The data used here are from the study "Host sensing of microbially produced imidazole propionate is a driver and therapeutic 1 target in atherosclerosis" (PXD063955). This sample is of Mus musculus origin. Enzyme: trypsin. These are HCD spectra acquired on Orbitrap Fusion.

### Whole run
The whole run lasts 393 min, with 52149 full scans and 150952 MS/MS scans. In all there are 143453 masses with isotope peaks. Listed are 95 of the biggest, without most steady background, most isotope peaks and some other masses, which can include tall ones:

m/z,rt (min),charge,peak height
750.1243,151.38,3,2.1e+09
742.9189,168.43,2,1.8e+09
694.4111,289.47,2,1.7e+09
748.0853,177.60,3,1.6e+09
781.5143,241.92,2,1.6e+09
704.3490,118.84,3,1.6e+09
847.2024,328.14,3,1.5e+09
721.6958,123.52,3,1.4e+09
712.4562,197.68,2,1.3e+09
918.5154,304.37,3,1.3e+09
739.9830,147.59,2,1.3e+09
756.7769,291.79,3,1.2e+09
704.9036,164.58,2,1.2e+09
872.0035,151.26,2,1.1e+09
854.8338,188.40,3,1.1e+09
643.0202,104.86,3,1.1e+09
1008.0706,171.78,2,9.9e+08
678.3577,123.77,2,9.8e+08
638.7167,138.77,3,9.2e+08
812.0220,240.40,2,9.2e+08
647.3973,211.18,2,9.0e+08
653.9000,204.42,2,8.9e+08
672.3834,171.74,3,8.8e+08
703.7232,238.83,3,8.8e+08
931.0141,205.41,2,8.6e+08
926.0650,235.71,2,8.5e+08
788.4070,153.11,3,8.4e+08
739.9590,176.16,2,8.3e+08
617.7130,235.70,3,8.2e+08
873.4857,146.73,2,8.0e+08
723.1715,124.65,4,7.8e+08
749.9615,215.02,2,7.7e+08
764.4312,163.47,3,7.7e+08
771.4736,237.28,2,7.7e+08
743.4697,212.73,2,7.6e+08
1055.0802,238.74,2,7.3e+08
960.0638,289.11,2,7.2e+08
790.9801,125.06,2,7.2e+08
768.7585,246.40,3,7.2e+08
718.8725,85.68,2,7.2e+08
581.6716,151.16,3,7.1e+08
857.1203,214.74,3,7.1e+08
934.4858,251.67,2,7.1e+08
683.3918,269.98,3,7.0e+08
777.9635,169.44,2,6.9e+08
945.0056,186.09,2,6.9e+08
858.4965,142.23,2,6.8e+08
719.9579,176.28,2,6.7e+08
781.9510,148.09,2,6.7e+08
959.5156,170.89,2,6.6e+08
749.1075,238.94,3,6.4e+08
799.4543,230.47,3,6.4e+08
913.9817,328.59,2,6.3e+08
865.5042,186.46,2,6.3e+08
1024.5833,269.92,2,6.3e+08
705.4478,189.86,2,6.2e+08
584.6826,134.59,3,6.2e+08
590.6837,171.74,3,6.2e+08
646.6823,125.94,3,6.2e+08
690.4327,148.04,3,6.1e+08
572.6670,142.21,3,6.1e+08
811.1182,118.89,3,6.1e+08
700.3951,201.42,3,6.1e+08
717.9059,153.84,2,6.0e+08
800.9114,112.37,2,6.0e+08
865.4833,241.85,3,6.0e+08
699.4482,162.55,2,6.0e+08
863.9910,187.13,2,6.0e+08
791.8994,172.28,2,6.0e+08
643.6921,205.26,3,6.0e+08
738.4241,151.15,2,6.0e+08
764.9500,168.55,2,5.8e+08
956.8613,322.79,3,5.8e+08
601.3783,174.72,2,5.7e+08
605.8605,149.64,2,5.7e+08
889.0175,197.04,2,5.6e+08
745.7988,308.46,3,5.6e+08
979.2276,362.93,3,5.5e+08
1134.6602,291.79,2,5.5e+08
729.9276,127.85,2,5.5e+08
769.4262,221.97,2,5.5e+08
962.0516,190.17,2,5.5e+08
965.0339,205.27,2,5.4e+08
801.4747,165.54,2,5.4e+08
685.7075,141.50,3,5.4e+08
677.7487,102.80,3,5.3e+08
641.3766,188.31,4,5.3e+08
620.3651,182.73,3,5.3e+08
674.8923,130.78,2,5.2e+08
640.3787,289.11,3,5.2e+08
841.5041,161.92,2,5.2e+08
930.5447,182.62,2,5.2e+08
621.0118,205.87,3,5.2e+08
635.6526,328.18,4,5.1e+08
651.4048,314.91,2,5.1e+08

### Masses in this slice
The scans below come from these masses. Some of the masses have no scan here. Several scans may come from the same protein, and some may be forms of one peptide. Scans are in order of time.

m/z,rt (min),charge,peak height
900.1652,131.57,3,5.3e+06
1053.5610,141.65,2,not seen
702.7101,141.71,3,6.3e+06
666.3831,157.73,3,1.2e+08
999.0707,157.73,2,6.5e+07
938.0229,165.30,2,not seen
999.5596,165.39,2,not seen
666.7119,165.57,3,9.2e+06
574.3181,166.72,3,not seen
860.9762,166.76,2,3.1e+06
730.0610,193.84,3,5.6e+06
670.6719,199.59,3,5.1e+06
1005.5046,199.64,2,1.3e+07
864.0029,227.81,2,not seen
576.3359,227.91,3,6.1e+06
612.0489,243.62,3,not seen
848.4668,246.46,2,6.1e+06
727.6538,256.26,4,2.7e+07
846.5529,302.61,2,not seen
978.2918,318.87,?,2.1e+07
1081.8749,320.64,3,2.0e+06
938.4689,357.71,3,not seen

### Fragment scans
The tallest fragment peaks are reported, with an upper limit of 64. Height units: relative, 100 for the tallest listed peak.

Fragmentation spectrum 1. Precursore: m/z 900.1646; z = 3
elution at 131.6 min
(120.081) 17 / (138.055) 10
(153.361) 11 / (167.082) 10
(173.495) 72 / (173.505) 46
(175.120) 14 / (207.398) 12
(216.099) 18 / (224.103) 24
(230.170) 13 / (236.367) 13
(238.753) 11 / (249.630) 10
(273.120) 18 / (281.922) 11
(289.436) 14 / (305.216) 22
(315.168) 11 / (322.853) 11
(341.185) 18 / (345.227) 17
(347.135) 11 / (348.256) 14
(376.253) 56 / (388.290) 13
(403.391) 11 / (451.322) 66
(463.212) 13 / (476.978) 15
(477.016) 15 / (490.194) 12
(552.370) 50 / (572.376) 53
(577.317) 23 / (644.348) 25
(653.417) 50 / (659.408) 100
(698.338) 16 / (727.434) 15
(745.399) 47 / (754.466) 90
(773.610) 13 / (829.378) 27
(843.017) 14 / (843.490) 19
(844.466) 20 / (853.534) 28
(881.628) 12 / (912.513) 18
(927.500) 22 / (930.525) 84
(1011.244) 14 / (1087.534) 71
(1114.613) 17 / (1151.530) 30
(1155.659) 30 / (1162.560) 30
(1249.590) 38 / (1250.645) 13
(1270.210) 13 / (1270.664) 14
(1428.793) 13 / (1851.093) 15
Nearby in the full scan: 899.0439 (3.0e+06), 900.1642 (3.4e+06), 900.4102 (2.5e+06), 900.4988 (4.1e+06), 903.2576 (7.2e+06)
Explained peaks: 216.099 internal NT; 305.216 tag ion; 315.168 internal VNT; 341.185 internal PSGV; 348.256 a1; 376.253 b1; 451.322 y1; 552.370 y2; 572.376 b3; 653.417 y3; 659.408 b4; 754.466 y4; 843.490 b6; 853.534 y5; 912.513 b7-18; 930.525 b7; 1114.613 b9; 1155.659 y8; 1428.793 y11
Peptide matches:
1. (tmtpro)-APVSPSSPSGVSSVNTSVTTTK(tmtpro) (confidence 99%)

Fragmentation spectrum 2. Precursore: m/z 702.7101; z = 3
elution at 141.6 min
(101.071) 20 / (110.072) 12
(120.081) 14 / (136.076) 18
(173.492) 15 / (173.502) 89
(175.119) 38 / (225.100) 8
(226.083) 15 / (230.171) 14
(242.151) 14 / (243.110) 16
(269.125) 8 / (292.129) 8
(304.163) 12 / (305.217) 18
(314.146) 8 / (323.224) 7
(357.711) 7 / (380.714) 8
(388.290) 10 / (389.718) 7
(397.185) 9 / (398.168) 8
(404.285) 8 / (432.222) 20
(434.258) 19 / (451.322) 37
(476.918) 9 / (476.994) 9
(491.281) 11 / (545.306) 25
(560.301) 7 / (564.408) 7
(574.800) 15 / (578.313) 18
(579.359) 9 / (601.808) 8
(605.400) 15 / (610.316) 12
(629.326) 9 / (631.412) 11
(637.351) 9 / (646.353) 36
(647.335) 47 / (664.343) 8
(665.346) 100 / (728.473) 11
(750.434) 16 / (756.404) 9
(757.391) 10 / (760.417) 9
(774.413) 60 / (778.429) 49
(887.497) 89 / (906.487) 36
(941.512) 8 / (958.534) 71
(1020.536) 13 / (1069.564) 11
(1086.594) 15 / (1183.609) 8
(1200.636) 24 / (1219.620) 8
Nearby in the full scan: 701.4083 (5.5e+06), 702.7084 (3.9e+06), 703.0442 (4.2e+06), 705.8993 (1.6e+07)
Explained peaks: 101.071 imm(Q); 175.119 y1; 242.151 internal LQ; 243.110 internal QN; 304.163 y2; 305.217 tag ion; 314.146 internal NQA; 432.222 y3; 434.258 b1; 491.281 b2; 545.306 y4; 560.301 b3-18; 578.313 b3; 629.326 y5-17; 637.351 a4; 646.353 y5; 647.335 b4-18; 665.346 b4; 750.434 a5; 756.404 y6-18; 757.391 y6-17; 760.417 b5-18; 774.413 y6; 778.429 b5; 887.497 y7; 906.487 b6; 941.512 y8-17; 958.534 y8; 1020.536 b7; 1069.564 y9-17; 1086.594 y9; 1183.609 y10-17; 1200.636 y10; 1219.620 b9
Peptide matches:
1. (tmtpro)-EGSSLQNQALQTLQER (confidence 99%)

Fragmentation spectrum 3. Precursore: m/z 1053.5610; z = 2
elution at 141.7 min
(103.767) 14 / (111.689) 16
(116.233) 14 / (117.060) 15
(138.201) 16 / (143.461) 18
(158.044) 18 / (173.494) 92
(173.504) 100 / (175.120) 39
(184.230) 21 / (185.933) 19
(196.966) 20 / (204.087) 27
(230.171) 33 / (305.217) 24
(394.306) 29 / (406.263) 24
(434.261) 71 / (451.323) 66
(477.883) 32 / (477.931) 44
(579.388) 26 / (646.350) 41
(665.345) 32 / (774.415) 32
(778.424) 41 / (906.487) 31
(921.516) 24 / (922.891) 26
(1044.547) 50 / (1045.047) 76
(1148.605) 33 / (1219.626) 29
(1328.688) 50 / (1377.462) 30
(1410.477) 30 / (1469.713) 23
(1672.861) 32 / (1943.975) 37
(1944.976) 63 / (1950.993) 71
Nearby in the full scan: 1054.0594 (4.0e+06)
The same neutral mass as scan 2, in a different charge state and at about the same time. Recurring here: scan 2's b1, b4, b5, b6, b9, y1, y5 and y6.
Explained peaks: 175.120 y1; 305.217 tag ion; 406.263 a1; 434.261 b1; 646.350 y5; 665.345 b4; 774.415 y6; 778.424 b5; 906.487 b6; 1044.547 parent-18^2+; 1045.047 parent-17^2+; 1148.605 b8; 1219.626 b9; 1328.688 y11; 1672.861 y15
Peptide matches:
1. (tmtpro)-EGSSLQNQALQTLQER (confidence 99%)

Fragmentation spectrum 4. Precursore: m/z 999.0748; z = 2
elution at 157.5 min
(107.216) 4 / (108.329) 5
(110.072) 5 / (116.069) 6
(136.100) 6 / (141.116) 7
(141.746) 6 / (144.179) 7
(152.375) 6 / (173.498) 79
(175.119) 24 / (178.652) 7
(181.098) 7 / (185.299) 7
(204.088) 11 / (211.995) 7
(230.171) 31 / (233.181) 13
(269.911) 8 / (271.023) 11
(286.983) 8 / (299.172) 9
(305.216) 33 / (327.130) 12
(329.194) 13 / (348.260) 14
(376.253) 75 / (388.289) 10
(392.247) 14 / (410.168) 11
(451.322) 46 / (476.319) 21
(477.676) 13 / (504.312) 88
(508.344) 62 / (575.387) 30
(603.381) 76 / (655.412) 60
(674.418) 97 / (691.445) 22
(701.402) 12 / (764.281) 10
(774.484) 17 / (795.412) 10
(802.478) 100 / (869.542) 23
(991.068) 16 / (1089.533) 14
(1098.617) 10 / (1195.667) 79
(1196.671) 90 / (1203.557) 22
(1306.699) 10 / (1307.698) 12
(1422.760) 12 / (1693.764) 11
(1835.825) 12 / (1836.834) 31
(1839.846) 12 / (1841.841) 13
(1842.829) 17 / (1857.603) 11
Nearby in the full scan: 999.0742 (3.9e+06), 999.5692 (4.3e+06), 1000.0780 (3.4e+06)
Explained peaks: 299.172 internal QVA; 305.216 tag ion; 327.130 internal PGGD; 348.260 a1; 376.253 b1; 451.322 y1; 476.319 a2; 504.312 b2; 508.344 y2; 575.387 a3; 603.381 b3; 655.412 y3; 674.418 b4; 774.484 a5; 802.478 b5; 869.542 y5; 1098.617 y8; 1195.667 y9; 1196.671 y9 13C; 1306.699 y10-17; 1307.698 y10-17 13C
Peptide matches:
1. (tmtpro)-AQVAQPGGDTIFGK(tmtpro) (confidence 99%)

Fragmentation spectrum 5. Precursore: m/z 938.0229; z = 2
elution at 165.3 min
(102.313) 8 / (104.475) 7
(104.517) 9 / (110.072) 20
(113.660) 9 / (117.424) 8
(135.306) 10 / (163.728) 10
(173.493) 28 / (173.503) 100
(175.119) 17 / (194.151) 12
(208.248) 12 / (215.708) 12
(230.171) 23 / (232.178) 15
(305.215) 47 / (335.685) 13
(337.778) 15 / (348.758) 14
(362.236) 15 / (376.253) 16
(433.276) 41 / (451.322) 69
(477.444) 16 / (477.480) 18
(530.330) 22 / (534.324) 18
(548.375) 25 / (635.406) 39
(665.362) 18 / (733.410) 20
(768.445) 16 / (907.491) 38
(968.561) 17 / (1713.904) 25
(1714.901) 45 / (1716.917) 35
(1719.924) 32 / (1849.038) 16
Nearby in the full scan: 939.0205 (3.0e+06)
Explained peaks: 305.215 tag ion; 433.276 b1; 451.322 y1; 534.324 b2; 665.362 b3; 768.445 y4; 907.491 b5; 968.561 y6
Peptide matches:
1. (tmtpro)-QTMLESLSTEK(tmtpro) (confidence 99%)

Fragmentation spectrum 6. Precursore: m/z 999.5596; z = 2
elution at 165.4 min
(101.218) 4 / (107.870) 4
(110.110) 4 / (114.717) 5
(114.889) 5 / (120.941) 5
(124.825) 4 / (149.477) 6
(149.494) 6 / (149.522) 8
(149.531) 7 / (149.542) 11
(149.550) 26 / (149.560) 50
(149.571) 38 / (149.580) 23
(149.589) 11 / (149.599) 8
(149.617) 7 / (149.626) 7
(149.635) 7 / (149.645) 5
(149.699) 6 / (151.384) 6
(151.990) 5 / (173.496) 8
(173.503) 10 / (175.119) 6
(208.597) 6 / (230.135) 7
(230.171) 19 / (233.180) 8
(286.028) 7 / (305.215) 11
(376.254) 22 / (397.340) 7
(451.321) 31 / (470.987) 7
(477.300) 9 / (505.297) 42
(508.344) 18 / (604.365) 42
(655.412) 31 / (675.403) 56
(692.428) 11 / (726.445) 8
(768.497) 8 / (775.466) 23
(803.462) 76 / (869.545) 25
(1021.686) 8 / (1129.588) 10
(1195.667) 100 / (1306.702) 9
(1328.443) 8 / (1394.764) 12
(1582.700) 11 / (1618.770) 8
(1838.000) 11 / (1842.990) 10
Compared with scan 4, this peptide measures about 0.97 Da heavier. Shared peaks include scan 4's b1, y1, y2, y3, y5 and y9. Shifted by that mass: scan 4's b3 to 604.365, b4 to 675.403, b5 to 803.462.
Explained peaks: 305.215 tag ion; 376.254 b1; 451.321 y1; 477.300 a2; 505.297 b2; 508.344 y2; 604.365 b3; 655.412 y3; 675.403 b4; 768.497 y4; 775.466 a5; 803.462 b5; 869.545 y5; 1129.588 b9; 1195.667 y9; 1306.702 y10-17; 1394.764 y11
Peptide matches:
1. (tmtpro)-AQ(deam)VAQPGGDTIFGK(tmtpro) (confidence 99%)

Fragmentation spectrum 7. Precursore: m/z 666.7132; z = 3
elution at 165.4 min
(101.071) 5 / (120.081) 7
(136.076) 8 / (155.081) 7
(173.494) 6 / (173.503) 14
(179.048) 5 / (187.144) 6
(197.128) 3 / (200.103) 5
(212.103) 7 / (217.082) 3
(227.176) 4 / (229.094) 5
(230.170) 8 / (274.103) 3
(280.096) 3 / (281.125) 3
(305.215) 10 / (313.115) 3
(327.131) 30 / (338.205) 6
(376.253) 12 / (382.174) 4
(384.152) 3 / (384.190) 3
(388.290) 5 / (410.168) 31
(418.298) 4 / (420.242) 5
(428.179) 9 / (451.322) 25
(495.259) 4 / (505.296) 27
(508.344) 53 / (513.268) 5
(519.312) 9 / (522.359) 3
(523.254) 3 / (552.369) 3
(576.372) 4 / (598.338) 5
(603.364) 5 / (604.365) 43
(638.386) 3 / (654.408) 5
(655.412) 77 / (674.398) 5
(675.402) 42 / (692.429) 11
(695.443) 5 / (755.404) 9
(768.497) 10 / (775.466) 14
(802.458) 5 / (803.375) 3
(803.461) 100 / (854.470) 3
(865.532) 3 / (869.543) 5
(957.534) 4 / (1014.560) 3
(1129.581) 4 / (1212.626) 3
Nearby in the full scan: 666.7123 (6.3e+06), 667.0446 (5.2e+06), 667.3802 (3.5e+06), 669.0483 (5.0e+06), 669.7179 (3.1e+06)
The same neutral mass as scan 6, at another charge and at about the same time. Recurring here: scan 6's b4, b5, b9, y1, y2, y3, y4 and y5.
Explained peaks: 101.071 imm(Q); 120.081 imm(F); 155.081 internal PG; 200.103 internal AQ; 212.103 internal PGG; 217.082 internal DT; 274.103 internal GDT; 305.215 tag ion; 327.131 internal PGGD; 376.253 b1; 428.179 internal PGGDT; 451.322 y1; 505.296 b2; 508.344 y2; 576.372 a3; 598.338 y9^2+; 604.365 b3; 638.386 y3-17; 655.412 y3; 675.402 b4; 768.497 y4; 775.466 a5; 803.461 b5; 869.543 y5; 957.534 b7; 1014.560 b8; 1129.581 b9; 1212.626 b10-18
Peptide matches:
1. (tmtpro)-AQ(deam)VAQPGGDTIFGK(tmtpro) (confidence 99%)

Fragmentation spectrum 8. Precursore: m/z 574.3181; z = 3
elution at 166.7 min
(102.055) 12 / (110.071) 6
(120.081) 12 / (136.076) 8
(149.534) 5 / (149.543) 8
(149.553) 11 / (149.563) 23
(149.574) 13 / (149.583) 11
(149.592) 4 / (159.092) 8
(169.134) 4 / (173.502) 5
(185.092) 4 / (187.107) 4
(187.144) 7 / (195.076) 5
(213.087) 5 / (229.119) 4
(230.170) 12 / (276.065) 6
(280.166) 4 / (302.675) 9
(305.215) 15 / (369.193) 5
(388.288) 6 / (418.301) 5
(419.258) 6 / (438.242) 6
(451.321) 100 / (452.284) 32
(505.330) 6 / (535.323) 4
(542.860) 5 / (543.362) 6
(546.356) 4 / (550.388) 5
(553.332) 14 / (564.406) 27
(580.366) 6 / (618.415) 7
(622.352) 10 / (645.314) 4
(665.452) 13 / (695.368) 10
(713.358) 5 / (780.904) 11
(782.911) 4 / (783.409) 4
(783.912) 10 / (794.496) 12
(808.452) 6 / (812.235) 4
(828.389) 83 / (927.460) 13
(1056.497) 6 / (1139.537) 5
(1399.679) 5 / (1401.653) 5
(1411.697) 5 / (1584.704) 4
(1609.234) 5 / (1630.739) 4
Explained peaks: 102.055 imm(E); 120.081 imm(F); 229.119 internal VE; 276.065 internal C(cam)D; 305.215 tag ion; 451.321 y1; 452.284 b1; 535.323 b2-18; 553.332 b2; 564.406 y2; 665.452 y3; 713.358 b3; 794.496 y4; 828.389 b4; 927.460 b5; 1056.497 b6; 1139.537 b7-18
Peptide matches:
1. (tmtpro)-FTC(cam)DVETLK(tmtpro) (confidence 99%)

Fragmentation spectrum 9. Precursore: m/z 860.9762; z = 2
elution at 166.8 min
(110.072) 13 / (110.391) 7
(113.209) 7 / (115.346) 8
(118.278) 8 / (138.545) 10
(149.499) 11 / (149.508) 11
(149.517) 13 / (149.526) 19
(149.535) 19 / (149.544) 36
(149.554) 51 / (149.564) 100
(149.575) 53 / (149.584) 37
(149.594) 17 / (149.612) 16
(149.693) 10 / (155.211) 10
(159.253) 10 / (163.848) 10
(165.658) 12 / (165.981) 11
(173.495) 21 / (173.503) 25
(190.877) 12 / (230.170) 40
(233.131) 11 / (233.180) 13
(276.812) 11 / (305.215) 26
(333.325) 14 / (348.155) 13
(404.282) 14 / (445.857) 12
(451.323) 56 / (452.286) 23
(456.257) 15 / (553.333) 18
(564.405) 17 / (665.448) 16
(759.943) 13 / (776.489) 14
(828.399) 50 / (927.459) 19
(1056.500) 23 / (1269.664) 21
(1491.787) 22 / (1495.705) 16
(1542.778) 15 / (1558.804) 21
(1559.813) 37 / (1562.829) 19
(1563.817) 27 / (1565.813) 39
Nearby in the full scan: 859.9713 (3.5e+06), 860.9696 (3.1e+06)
The same neutral mass as scan 8, at another charge and at about the same time. Shared peaks include that scan's b1, b2, b4, b5, b6, y1, y2 and y3.
Explained peaks: 305.215 tag ion; 451.323 y1; 452.286 b1; 553.333 b2; 564.405 y2; 665.448 y3; 776.489 y4-18; 828.399 b4; 927.459 b5; 1056.500 b6; 1269.664 y8
Peptide matches:
1. (tmtpro)-FTC(cam)DVETLK(tmtpro) (confidence 99%)

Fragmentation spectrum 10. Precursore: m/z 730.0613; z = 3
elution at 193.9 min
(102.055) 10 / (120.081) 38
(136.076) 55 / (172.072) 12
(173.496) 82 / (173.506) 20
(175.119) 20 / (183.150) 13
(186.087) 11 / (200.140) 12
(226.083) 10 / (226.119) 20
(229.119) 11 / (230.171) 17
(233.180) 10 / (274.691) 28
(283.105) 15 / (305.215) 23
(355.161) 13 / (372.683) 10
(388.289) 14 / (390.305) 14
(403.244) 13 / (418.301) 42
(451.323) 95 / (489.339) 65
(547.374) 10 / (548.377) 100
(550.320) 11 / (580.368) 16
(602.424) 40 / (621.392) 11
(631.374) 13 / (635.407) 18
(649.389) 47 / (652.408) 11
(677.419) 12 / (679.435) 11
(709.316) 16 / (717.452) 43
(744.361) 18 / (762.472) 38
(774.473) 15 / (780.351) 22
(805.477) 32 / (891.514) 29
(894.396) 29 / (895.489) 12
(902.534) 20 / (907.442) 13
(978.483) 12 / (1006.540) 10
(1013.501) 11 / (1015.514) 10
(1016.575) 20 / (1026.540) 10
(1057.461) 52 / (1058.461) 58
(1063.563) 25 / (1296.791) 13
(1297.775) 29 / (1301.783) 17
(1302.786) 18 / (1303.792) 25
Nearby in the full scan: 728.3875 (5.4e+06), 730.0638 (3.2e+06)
Explained peaks: 102.055 imm(E); 120.081 imm(F); 274.691 y2^2+; 305.215 tag ion; 451.323 y1; 548.377 y2; 550.320 b3; 621.392 a4; 631.374 b4-18; 649.389 b4; 677.419 y3; 762.472 b5; 891.514 b6; 1006.540 b7; 1026.540 y6; 1063.563 b8
Peptide matches:
1. (tmtpro)-TGSVLEN(deam)GVSDFEPK(tmtpro) (confidence 90%)

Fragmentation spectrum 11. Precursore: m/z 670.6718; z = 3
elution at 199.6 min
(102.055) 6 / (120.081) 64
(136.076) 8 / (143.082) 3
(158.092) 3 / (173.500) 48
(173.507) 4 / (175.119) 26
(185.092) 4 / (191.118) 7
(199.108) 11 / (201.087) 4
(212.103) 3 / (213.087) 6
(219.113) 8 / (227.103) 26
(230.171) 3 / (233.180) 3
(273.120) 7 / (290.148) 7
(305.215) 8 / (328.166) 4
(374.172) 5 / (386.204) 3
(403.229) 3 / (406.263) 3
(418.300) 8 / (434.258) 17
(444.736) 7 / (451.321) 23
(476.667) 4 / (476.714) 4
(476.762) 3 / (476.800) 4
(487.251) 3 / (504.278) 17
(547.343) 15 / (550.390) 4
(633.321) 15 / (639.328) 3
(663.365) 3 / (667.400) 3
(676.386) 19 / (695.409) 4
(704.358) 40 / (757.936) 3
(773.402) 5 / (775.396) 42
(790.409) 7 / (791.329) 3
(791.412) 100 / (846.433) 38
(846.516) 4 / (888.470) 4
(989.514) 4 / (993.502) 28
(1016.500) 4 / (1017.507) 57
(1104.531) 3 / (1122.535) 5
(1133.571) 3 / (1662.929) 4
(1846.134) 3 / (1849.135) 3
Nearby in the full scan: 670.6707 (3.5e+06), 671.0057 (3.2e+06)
Explained peaks: 102.055 imm(E); 120.081 imm(F); 143.082 internal AA; 158.092 y1-17; 175.119 y1; 185.092 internal DP-28; 191.118 internal FA-28; 199.108 internal PE-28; 201.087 internal AE; 213.087 internal DP; 219.113 internal FA; 227.103 internal PE; 273.120 y2-17; 290.148 y2; 305.215 tag ion; 374.172 internal PEF; 386.204 y3-17; 403.229 y3; 406.263 a1; 434.258 b1; 487.251 y4-17; 504.278 y4; 547.343 b2; 633.321 y5; 676.386 b3; 704.358 y6; 773.402 b4-18; 775.396 y7; 791.412 b4; 846.433 y8; 888.470 b5; 989.514 a6; 993.502 y9; 1017.507 b6; 1104.531 y10-18; 1122.535 y10
Peptide matches:
1. (tmtpro)-ELEDPEFAAAETLDR (confidence 99%)

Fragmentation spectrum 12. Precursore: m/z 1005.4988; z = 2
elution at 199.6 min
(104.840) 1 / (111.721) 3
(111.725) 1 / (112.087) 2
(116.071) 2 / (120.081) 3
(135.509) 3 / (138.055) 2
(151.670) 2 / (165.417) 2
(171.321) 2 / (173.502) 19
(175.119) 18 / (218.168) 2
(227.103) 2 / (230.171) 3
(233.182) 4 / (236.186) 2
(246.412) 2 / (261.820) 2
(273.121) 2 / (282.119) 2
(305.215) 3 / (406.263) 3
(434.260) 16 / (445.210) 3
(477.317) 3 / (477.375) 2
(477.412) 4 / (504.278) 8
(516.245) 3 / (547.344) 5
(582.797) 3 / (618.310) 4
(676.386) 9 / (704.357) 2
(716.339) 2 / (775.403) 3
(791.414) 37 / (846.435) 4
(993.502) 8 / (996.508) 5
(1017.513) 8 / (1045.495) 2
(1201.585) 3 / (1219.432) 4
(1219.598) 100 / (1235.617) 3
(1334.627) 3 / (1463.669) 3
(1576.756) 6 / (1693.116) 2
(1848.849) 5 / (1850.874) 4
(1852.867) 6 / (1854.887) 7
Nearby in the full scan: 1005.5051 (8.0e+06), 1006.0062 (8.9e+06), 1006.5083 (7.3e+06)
The same neutral mass as scan 11, in a different charge state and at about the same time. Recurring here: that scan's b4, b6, y1, y4, y6, y7, y8 and y9.
Explained peaks: 112.087 imm(R-17); 120.081 imm(F); 175.119 y1; 227.103 internal PE; 273.121 y2-17; 305.215 tag ion; 406.263 a1; 434.260 b1; 445.210 internal PEFA; 504.278 y4; 516.245 internal PEFAA; 547.344 b2; 676.386 b3; 704.357 y6; 775.403 y7; 791.414 b4; 846.435 y8; 993.502 y9; 996.508 parent-18^2+; 1017.513 b6; 1201.585 y11-18; 1219.598 y11; 1235.617 b8; 1334.627 y12; 1463.669 y13; 1576.756 y14
Peptide matches:
1. (tmtpro)-ELEDPEFAAAETLDR (confidence 90%)

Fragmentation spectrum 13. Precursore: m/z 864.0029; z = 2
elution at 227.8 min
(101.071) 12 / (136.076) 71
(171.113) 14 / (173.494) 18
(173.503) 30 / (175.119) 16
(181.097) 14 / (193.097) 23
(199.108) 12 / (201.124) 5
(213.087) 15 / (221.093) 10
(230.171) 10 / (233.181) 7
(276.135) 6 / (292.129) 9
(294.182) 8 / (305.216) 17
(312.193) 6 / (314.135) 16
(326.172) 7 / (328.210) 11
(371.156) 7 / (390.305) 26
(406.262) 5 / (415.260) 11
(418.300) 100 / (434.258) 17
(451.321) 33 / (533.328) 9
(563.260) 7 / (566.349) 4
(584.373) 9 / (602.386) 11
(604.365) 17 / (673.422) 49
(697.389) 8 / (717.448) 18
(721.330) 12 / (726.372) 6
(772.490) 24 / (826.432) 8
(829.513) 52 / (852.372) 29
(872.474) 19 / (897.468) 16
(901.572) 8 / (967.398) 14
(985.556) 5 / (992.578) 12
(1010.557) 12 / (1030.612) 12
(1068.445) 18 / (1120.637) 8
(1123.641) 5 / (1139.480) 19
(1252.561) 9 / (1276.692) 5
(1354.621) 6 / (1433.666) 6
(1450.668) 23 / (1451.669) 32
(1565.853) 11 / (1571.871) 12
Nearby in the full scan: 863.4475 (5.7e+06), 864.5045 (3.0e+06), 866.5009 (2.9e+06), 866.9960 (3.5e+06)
Explained peaks: 305.216 tag ion; 406.262 a1; 434.258 b1; 451.321 y1; 533.328 b2; 566.349 y2; 604.365 b3; 697.389 y3; 717.448 b4; 826.432 y4; 897.468 y5; 901.572 b6; 1010.557 y6; 1030.612 b7; 1123.641 y7; 1276.692 b9
Peptide matches:
1. (tmtpro)-EVALLAEMDK(tmtpro) (confidence 99%)

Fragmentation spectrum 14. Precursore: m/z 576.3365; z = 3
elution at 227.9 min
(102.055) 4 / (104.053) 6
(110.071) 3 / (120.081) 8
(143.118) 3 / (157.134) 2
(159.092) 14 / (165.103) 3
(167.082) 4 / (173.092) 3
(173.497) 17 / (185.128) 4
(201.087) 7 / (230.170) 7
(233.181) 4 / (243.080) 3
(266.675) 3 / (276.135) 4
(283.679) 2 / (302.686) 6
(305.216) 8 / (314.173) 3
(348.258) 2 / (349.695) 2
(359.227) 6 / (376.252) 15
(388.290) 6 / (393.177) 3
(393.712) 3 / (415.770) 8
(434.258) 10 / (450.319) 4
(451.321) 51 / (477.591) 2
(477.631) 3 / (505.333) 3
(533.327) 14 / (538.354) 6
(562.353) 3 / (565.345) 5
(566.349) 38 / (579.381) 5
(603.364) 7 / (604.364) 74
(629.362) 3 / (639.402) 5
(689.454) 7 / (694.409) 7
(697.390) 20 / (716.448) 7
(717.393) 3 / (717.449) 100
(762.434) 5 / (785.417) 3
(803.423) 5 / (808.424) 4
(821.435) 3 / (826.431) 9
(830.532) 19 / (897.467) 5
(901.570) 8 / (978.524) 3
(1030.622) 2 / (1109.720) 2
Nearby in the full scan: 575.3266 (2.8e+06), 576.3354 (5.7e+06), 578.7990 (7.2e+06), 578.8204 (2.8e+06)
Same neutral mass as scan 13, at another charge and at about the same time. The peaks in common include that scan's b4, b6, b7, y1, y2, y3, y4 and y5.
Explained peaks: 102.055 imm(E); 104.053 imm(M); 157.134 internal AL-28; 173.092 internal AE-28; 185.128 internal AL; 201.087 internal AE; 283.679 y2^2+; 305.216 tag ion; 314.173 internal LAE; 434.258 b1; 451.321 y1; 505.333 a2; 533.327 b2; 566.349 y2; 604.364 b3; 689.454 a4; 697.390 y3; 717.449 b4; 808.424 y4-18; 826.431 y4; 830.532 b5; 897.467 y5; 901.570 b6; 1030.622 b7
Peptide matches:
1. (tmtpro)-EVALLAEMDK(tmtpro) (confidence 99%)

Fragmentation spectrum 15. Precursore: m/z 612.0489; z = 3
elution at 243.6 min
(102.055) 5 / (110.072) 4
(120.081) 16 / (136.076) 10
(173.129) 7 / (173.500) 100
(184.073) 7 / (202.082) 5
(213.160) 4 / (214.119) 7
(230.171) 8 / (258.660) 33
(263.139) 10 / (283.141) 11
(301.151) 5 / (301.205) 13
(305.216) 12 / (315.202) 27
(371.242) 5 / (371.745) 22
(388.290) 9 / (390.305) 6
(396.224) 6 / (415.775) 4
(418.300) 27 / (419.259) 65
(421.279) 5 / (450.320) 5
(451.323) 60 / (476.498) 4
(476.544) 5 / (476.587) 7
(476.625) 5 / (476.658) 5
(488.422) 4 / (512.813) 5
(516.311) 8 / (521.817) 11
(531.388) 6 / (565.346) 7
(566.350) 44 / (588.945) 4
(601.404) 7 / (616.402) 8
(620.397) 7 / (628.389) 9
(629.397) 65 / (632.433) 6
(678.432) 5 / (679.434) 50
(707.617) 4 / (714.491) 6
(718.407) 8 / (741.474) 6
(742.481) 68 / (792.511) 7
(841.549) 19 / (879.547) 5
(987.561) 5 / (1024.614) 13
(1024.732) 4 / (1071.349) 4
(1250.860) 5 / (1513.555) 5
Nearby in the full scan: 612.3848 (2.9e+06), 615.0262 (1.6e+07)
Explained peaks: 184.073 internal NS-18; 202.082 internal NS; 213.160 internal IV; 214.119 internal VN; 283.141 internal VNS-18; 301.151 internal VNS; 305.216 tag ion; 419.259 b1; 451.323 y1; 516.311 b2; 566.350 y2; 601.404 a3; 629.397 b3; 679.434 y3; 714.491 a4; 742.481 b4; 792.511 y4; 841.549 b5; 879.547 y5; 1024.614 b7-18
Peptide matches:
1. (tmtpro)-NPLIVNSIIDK(tmtpro) (confidence 99%)

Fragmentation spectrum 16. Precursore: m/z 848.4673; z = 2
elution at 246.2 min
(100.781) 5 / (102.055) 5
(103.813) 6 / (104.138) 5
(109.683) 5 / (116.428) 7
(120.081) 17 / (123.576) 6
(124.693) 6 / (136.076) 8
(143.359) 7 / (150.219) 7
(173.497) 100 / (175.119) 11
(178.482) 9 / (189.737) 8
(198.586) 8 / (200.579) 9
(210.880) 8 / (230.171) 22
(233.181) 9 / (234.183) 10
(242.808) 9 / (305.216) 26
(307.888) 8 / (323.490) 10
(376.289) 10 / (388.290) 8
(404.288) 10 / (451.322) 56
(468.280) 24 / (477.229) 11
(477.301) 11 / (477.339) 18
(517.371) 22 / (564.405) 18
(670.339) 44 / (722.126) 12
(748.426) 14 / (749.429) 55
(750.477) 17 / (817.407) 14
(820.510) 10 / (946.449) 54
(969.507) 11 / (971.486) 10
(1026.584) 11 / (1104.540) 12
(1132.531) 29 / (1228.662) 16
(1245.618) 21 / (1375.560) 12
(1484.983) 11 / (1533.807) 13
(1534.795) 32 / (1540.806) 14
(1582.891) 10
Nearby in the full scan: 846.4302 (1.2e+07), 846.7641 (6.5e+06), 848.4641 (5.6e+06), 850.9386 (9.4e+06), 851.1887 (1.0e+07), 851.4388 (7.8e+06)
Explained peaks: 102.055 imm(E); 120.081 imm(F); 136.076 imm(Y); 305.216 tag ion; 451.322 y1; 468.280 b1; 564.405 y2; 670.339 b3; 750.477 y3; 817.407 b4; 946.449 b5; 1026.584 y5; 1104.540 a6; 1132.531 b6; 1228.662 y7; 1245.618 b7
Peptide matches:
1. (tmtpro)-YSDFEWLK(tmtpro) (confidence 99%)

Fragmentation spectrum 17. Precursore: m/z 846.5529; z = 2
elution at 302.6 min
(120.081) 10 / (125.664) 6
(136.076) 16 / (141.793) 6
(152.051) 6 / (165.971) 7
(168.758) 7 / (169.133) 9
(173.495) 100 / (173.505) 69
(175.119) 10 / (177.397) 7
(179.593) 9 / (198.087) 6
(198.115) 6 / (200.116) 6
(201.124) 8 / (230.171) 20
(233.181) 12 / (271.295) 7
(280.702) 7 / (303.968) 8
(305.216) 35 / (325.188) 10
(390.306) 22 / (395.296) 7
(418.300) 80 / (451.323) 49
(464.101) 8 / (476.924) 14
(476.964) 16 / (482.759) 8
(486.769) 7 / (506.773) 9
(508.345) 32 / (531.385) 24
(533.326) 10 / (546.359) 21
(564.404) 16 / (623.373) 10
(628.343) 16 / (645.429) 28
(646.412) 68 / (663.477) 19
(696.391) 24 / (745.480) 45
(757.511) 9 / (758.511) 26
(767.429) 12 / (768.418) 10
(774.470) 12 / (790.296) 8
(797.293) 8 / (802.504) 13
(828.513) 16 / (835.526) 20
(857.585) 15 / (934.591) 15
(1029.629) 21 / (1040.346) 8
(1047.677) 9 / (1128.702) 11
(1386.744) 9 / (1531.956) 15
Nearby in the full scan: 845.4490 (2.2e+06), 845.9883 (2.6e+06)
Explained peaks: 305.216 tag ion; 390.306 a1; 418.300 b1; 451.323 y1; 546.359 b2; 564.404 y2; 645.429 b3; 663.477 y3; 758.511 b4; 835.526 y5; 857.585 b5; 934.591 y6; 1029.629 b7; 1047.677 y7; 1128.702 b8
Peptide matches:
1. (tmtpro)-LQVLVGDVLK(tmtpro) (confidence 99%)

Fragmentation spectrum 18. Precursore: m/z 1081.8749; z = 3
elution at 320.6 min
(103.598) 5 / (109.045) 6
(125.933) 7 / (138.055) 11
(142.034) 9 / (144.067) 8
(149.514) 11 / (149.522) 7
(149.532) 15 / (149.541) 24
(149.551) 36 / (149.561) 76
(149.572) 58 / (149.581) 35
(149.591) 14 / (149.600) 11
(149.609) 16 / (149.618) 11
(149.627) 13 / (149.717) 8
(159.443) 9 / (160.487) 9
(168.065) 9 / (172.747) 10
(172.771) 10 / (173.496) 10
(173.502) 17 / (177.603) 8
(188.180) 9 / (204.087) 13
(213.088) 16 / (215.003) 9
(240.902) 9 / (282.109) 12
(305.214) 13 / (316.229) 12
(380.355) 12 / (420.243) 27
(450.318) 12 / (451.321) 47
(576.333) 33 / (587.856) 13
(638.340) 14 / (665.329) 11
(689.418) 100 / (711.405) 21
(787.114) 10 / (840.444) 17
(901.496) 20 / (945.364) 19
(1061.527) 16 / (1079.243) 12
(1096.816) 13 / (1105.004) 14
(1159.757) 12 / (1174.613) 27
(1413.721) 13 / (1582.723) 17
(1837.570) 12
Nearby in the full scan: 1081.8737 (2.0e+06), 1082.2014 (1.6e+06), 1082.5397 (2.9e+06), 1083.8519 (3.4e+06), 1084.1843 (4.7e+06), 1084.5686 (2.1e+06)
Explained peaks: 305.214 tag ion; 420.243 b1; 451.321 y1; 576.333 b3; 689.418 b4; 711.405 y3; 840.444 y4; 901.496 b6; 1061.527 b7; 1174.613 b8
Peptide matches:
1. (tmtpro)-N(deam)GVLPDC(cam)LTDGADVVSDLEQEEMK(tmtpro) (confidence 90%)

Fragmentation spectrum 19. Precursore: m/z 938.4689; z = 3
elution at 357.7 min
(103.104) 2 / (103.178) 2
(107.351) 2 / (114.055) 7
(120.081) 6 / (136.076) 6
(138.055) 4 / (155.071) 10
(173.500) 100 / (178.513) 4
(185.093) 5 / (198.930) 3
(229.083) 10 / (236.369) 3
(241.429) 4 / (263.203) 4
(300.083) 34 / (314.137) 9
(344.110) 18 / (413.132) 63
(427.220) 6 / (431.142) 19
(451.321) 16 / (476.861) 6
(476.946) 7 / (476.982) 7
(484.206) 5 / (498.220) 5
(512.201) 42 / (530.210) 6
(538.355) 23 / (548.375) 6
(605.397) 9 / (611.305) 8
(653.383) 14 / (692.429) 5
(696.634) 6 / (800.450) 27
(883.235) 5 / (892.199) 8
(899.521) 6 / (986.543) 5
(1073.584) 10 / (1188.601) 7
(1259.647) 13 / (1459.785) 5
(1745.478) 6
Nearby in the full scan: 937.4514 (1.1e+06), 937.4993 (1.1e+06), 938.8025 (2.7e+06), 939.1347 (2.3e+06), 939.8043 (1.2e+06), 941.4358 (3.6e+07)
Explained peaks: 114.055 b1; 120.081 imm(F); 185.093 internal PS; 229.083 b2; 314.137 internal PSE; 344.110 b3; 413.132 b4-18; 427.220 internal PSEI; 431.142 b4; 451.321 y1; 498.220 internal PSPSE; 512.201 b5-18; 530.210 b5; 538.355 y2; 611.305 internal PSPSEI; 653.383 y3; 800.450 y4; 899.521 y5; 986.543 y6; 1073.584 y7; 1188.601 y8; 1259.647 y9
Peptide matches:
1. (ac)-ADDSVLPSPSEITSLADSSVFDSK(tmtpro) (confidence 99%)

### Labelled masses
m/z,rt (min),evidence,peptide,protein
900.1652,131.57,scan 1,(tmtpro)-APVSPSSPSGVSSVNTSVTTTK(tmtpro),Golga5
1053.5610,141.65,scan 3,(tmtpro)-EGSSLQNQALQTLQER,Golga5
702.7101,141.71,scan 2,(tmtpro)-EGSSLQNQALQTLQER,Golga5
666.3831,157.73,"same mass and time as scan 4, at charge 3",(tmtpro)-AQVAQPGGDTIFGK(tmtpro),Hint1
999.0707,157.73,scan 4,(tmtpro)-AQVAQPGGDTIFGK(tmtpro),Hint1
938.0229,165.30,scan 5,(tmtpro)-QTMLESLSTEK(tmtpro),Golga5
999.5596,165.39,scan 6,(tmtpro)-AQ(deam)VAQPGGDTIFGK(tmtpro),Hint1
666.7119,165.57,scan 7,(tmtpro)-AQ(deam)VAQPGGDTIFGK(tmtpro),Hint1
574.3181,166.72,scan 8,(tmtpro)-FTC(cam)DVETLK(tmtpro),Spats2
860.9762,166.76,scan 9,(tmtpro)-FTC(cam)DVETLK(tmtpro),Spats2
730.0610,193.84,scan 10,(tmtpro)-TGSVLEN(deam)GVSDFEPK(tmtpro),Spats2
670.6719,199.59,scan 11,(tmtpro)-ELEDPEFAAAETLDR,Spats2
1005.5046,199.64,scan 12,(tmtpro)-ELEDPEFAAAETLDR,Spats2
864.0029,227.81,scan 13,(tmtpro)-EVALLAEMDK(tmtpro),Spats2
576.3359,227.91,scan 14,(tmtpro)-EVALLAEMDK(tmtpro),Spats2
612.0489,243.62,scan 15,(tmtpro)-NPLIVNSIIDK(tmtpro),Dimt1
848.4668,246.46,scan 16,(tmtpro)-YSDFEWLK(tmtpro),Snx12
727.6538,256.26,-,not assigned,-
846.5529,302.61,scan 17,(tmtpro)-LQVLVGDVLK(tmtpro),Dimt1
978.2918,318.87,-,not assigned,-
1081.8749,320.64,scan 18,(tmtpro)-N(deam)GVLPDC(cam)LTDGADVVSDLEQEEMK(tmtpro),Cfap36
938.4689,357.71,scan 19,(ac)-ADDSVLPSPSEITSLADSSVFDSK(tmtpro),Ect2

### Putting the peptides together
- Scans 1, 2, 3 and 5: 3 peptides of Golgin subfamily A member 5 (Golga5, Q9QYE6). These scans cover residues 147-168, 336-351 and 600-610 of its 729 residues.
- Scans 8, 9, 10, 11, 12, 13 and 14: 4 peptides of Spermatogenesis-associated serine-rich protein 2 (Spats2, Q8K1N4). These scans cover residues 159-188, 285-294 and 354-362 of its 545 residues.
- Scans 15 and 17: 2 peptides of Dimethyladenosine transferase (Dimt1, Q9D0D4). These scans cover residues 41-51 and 107-116 of its 313 residues.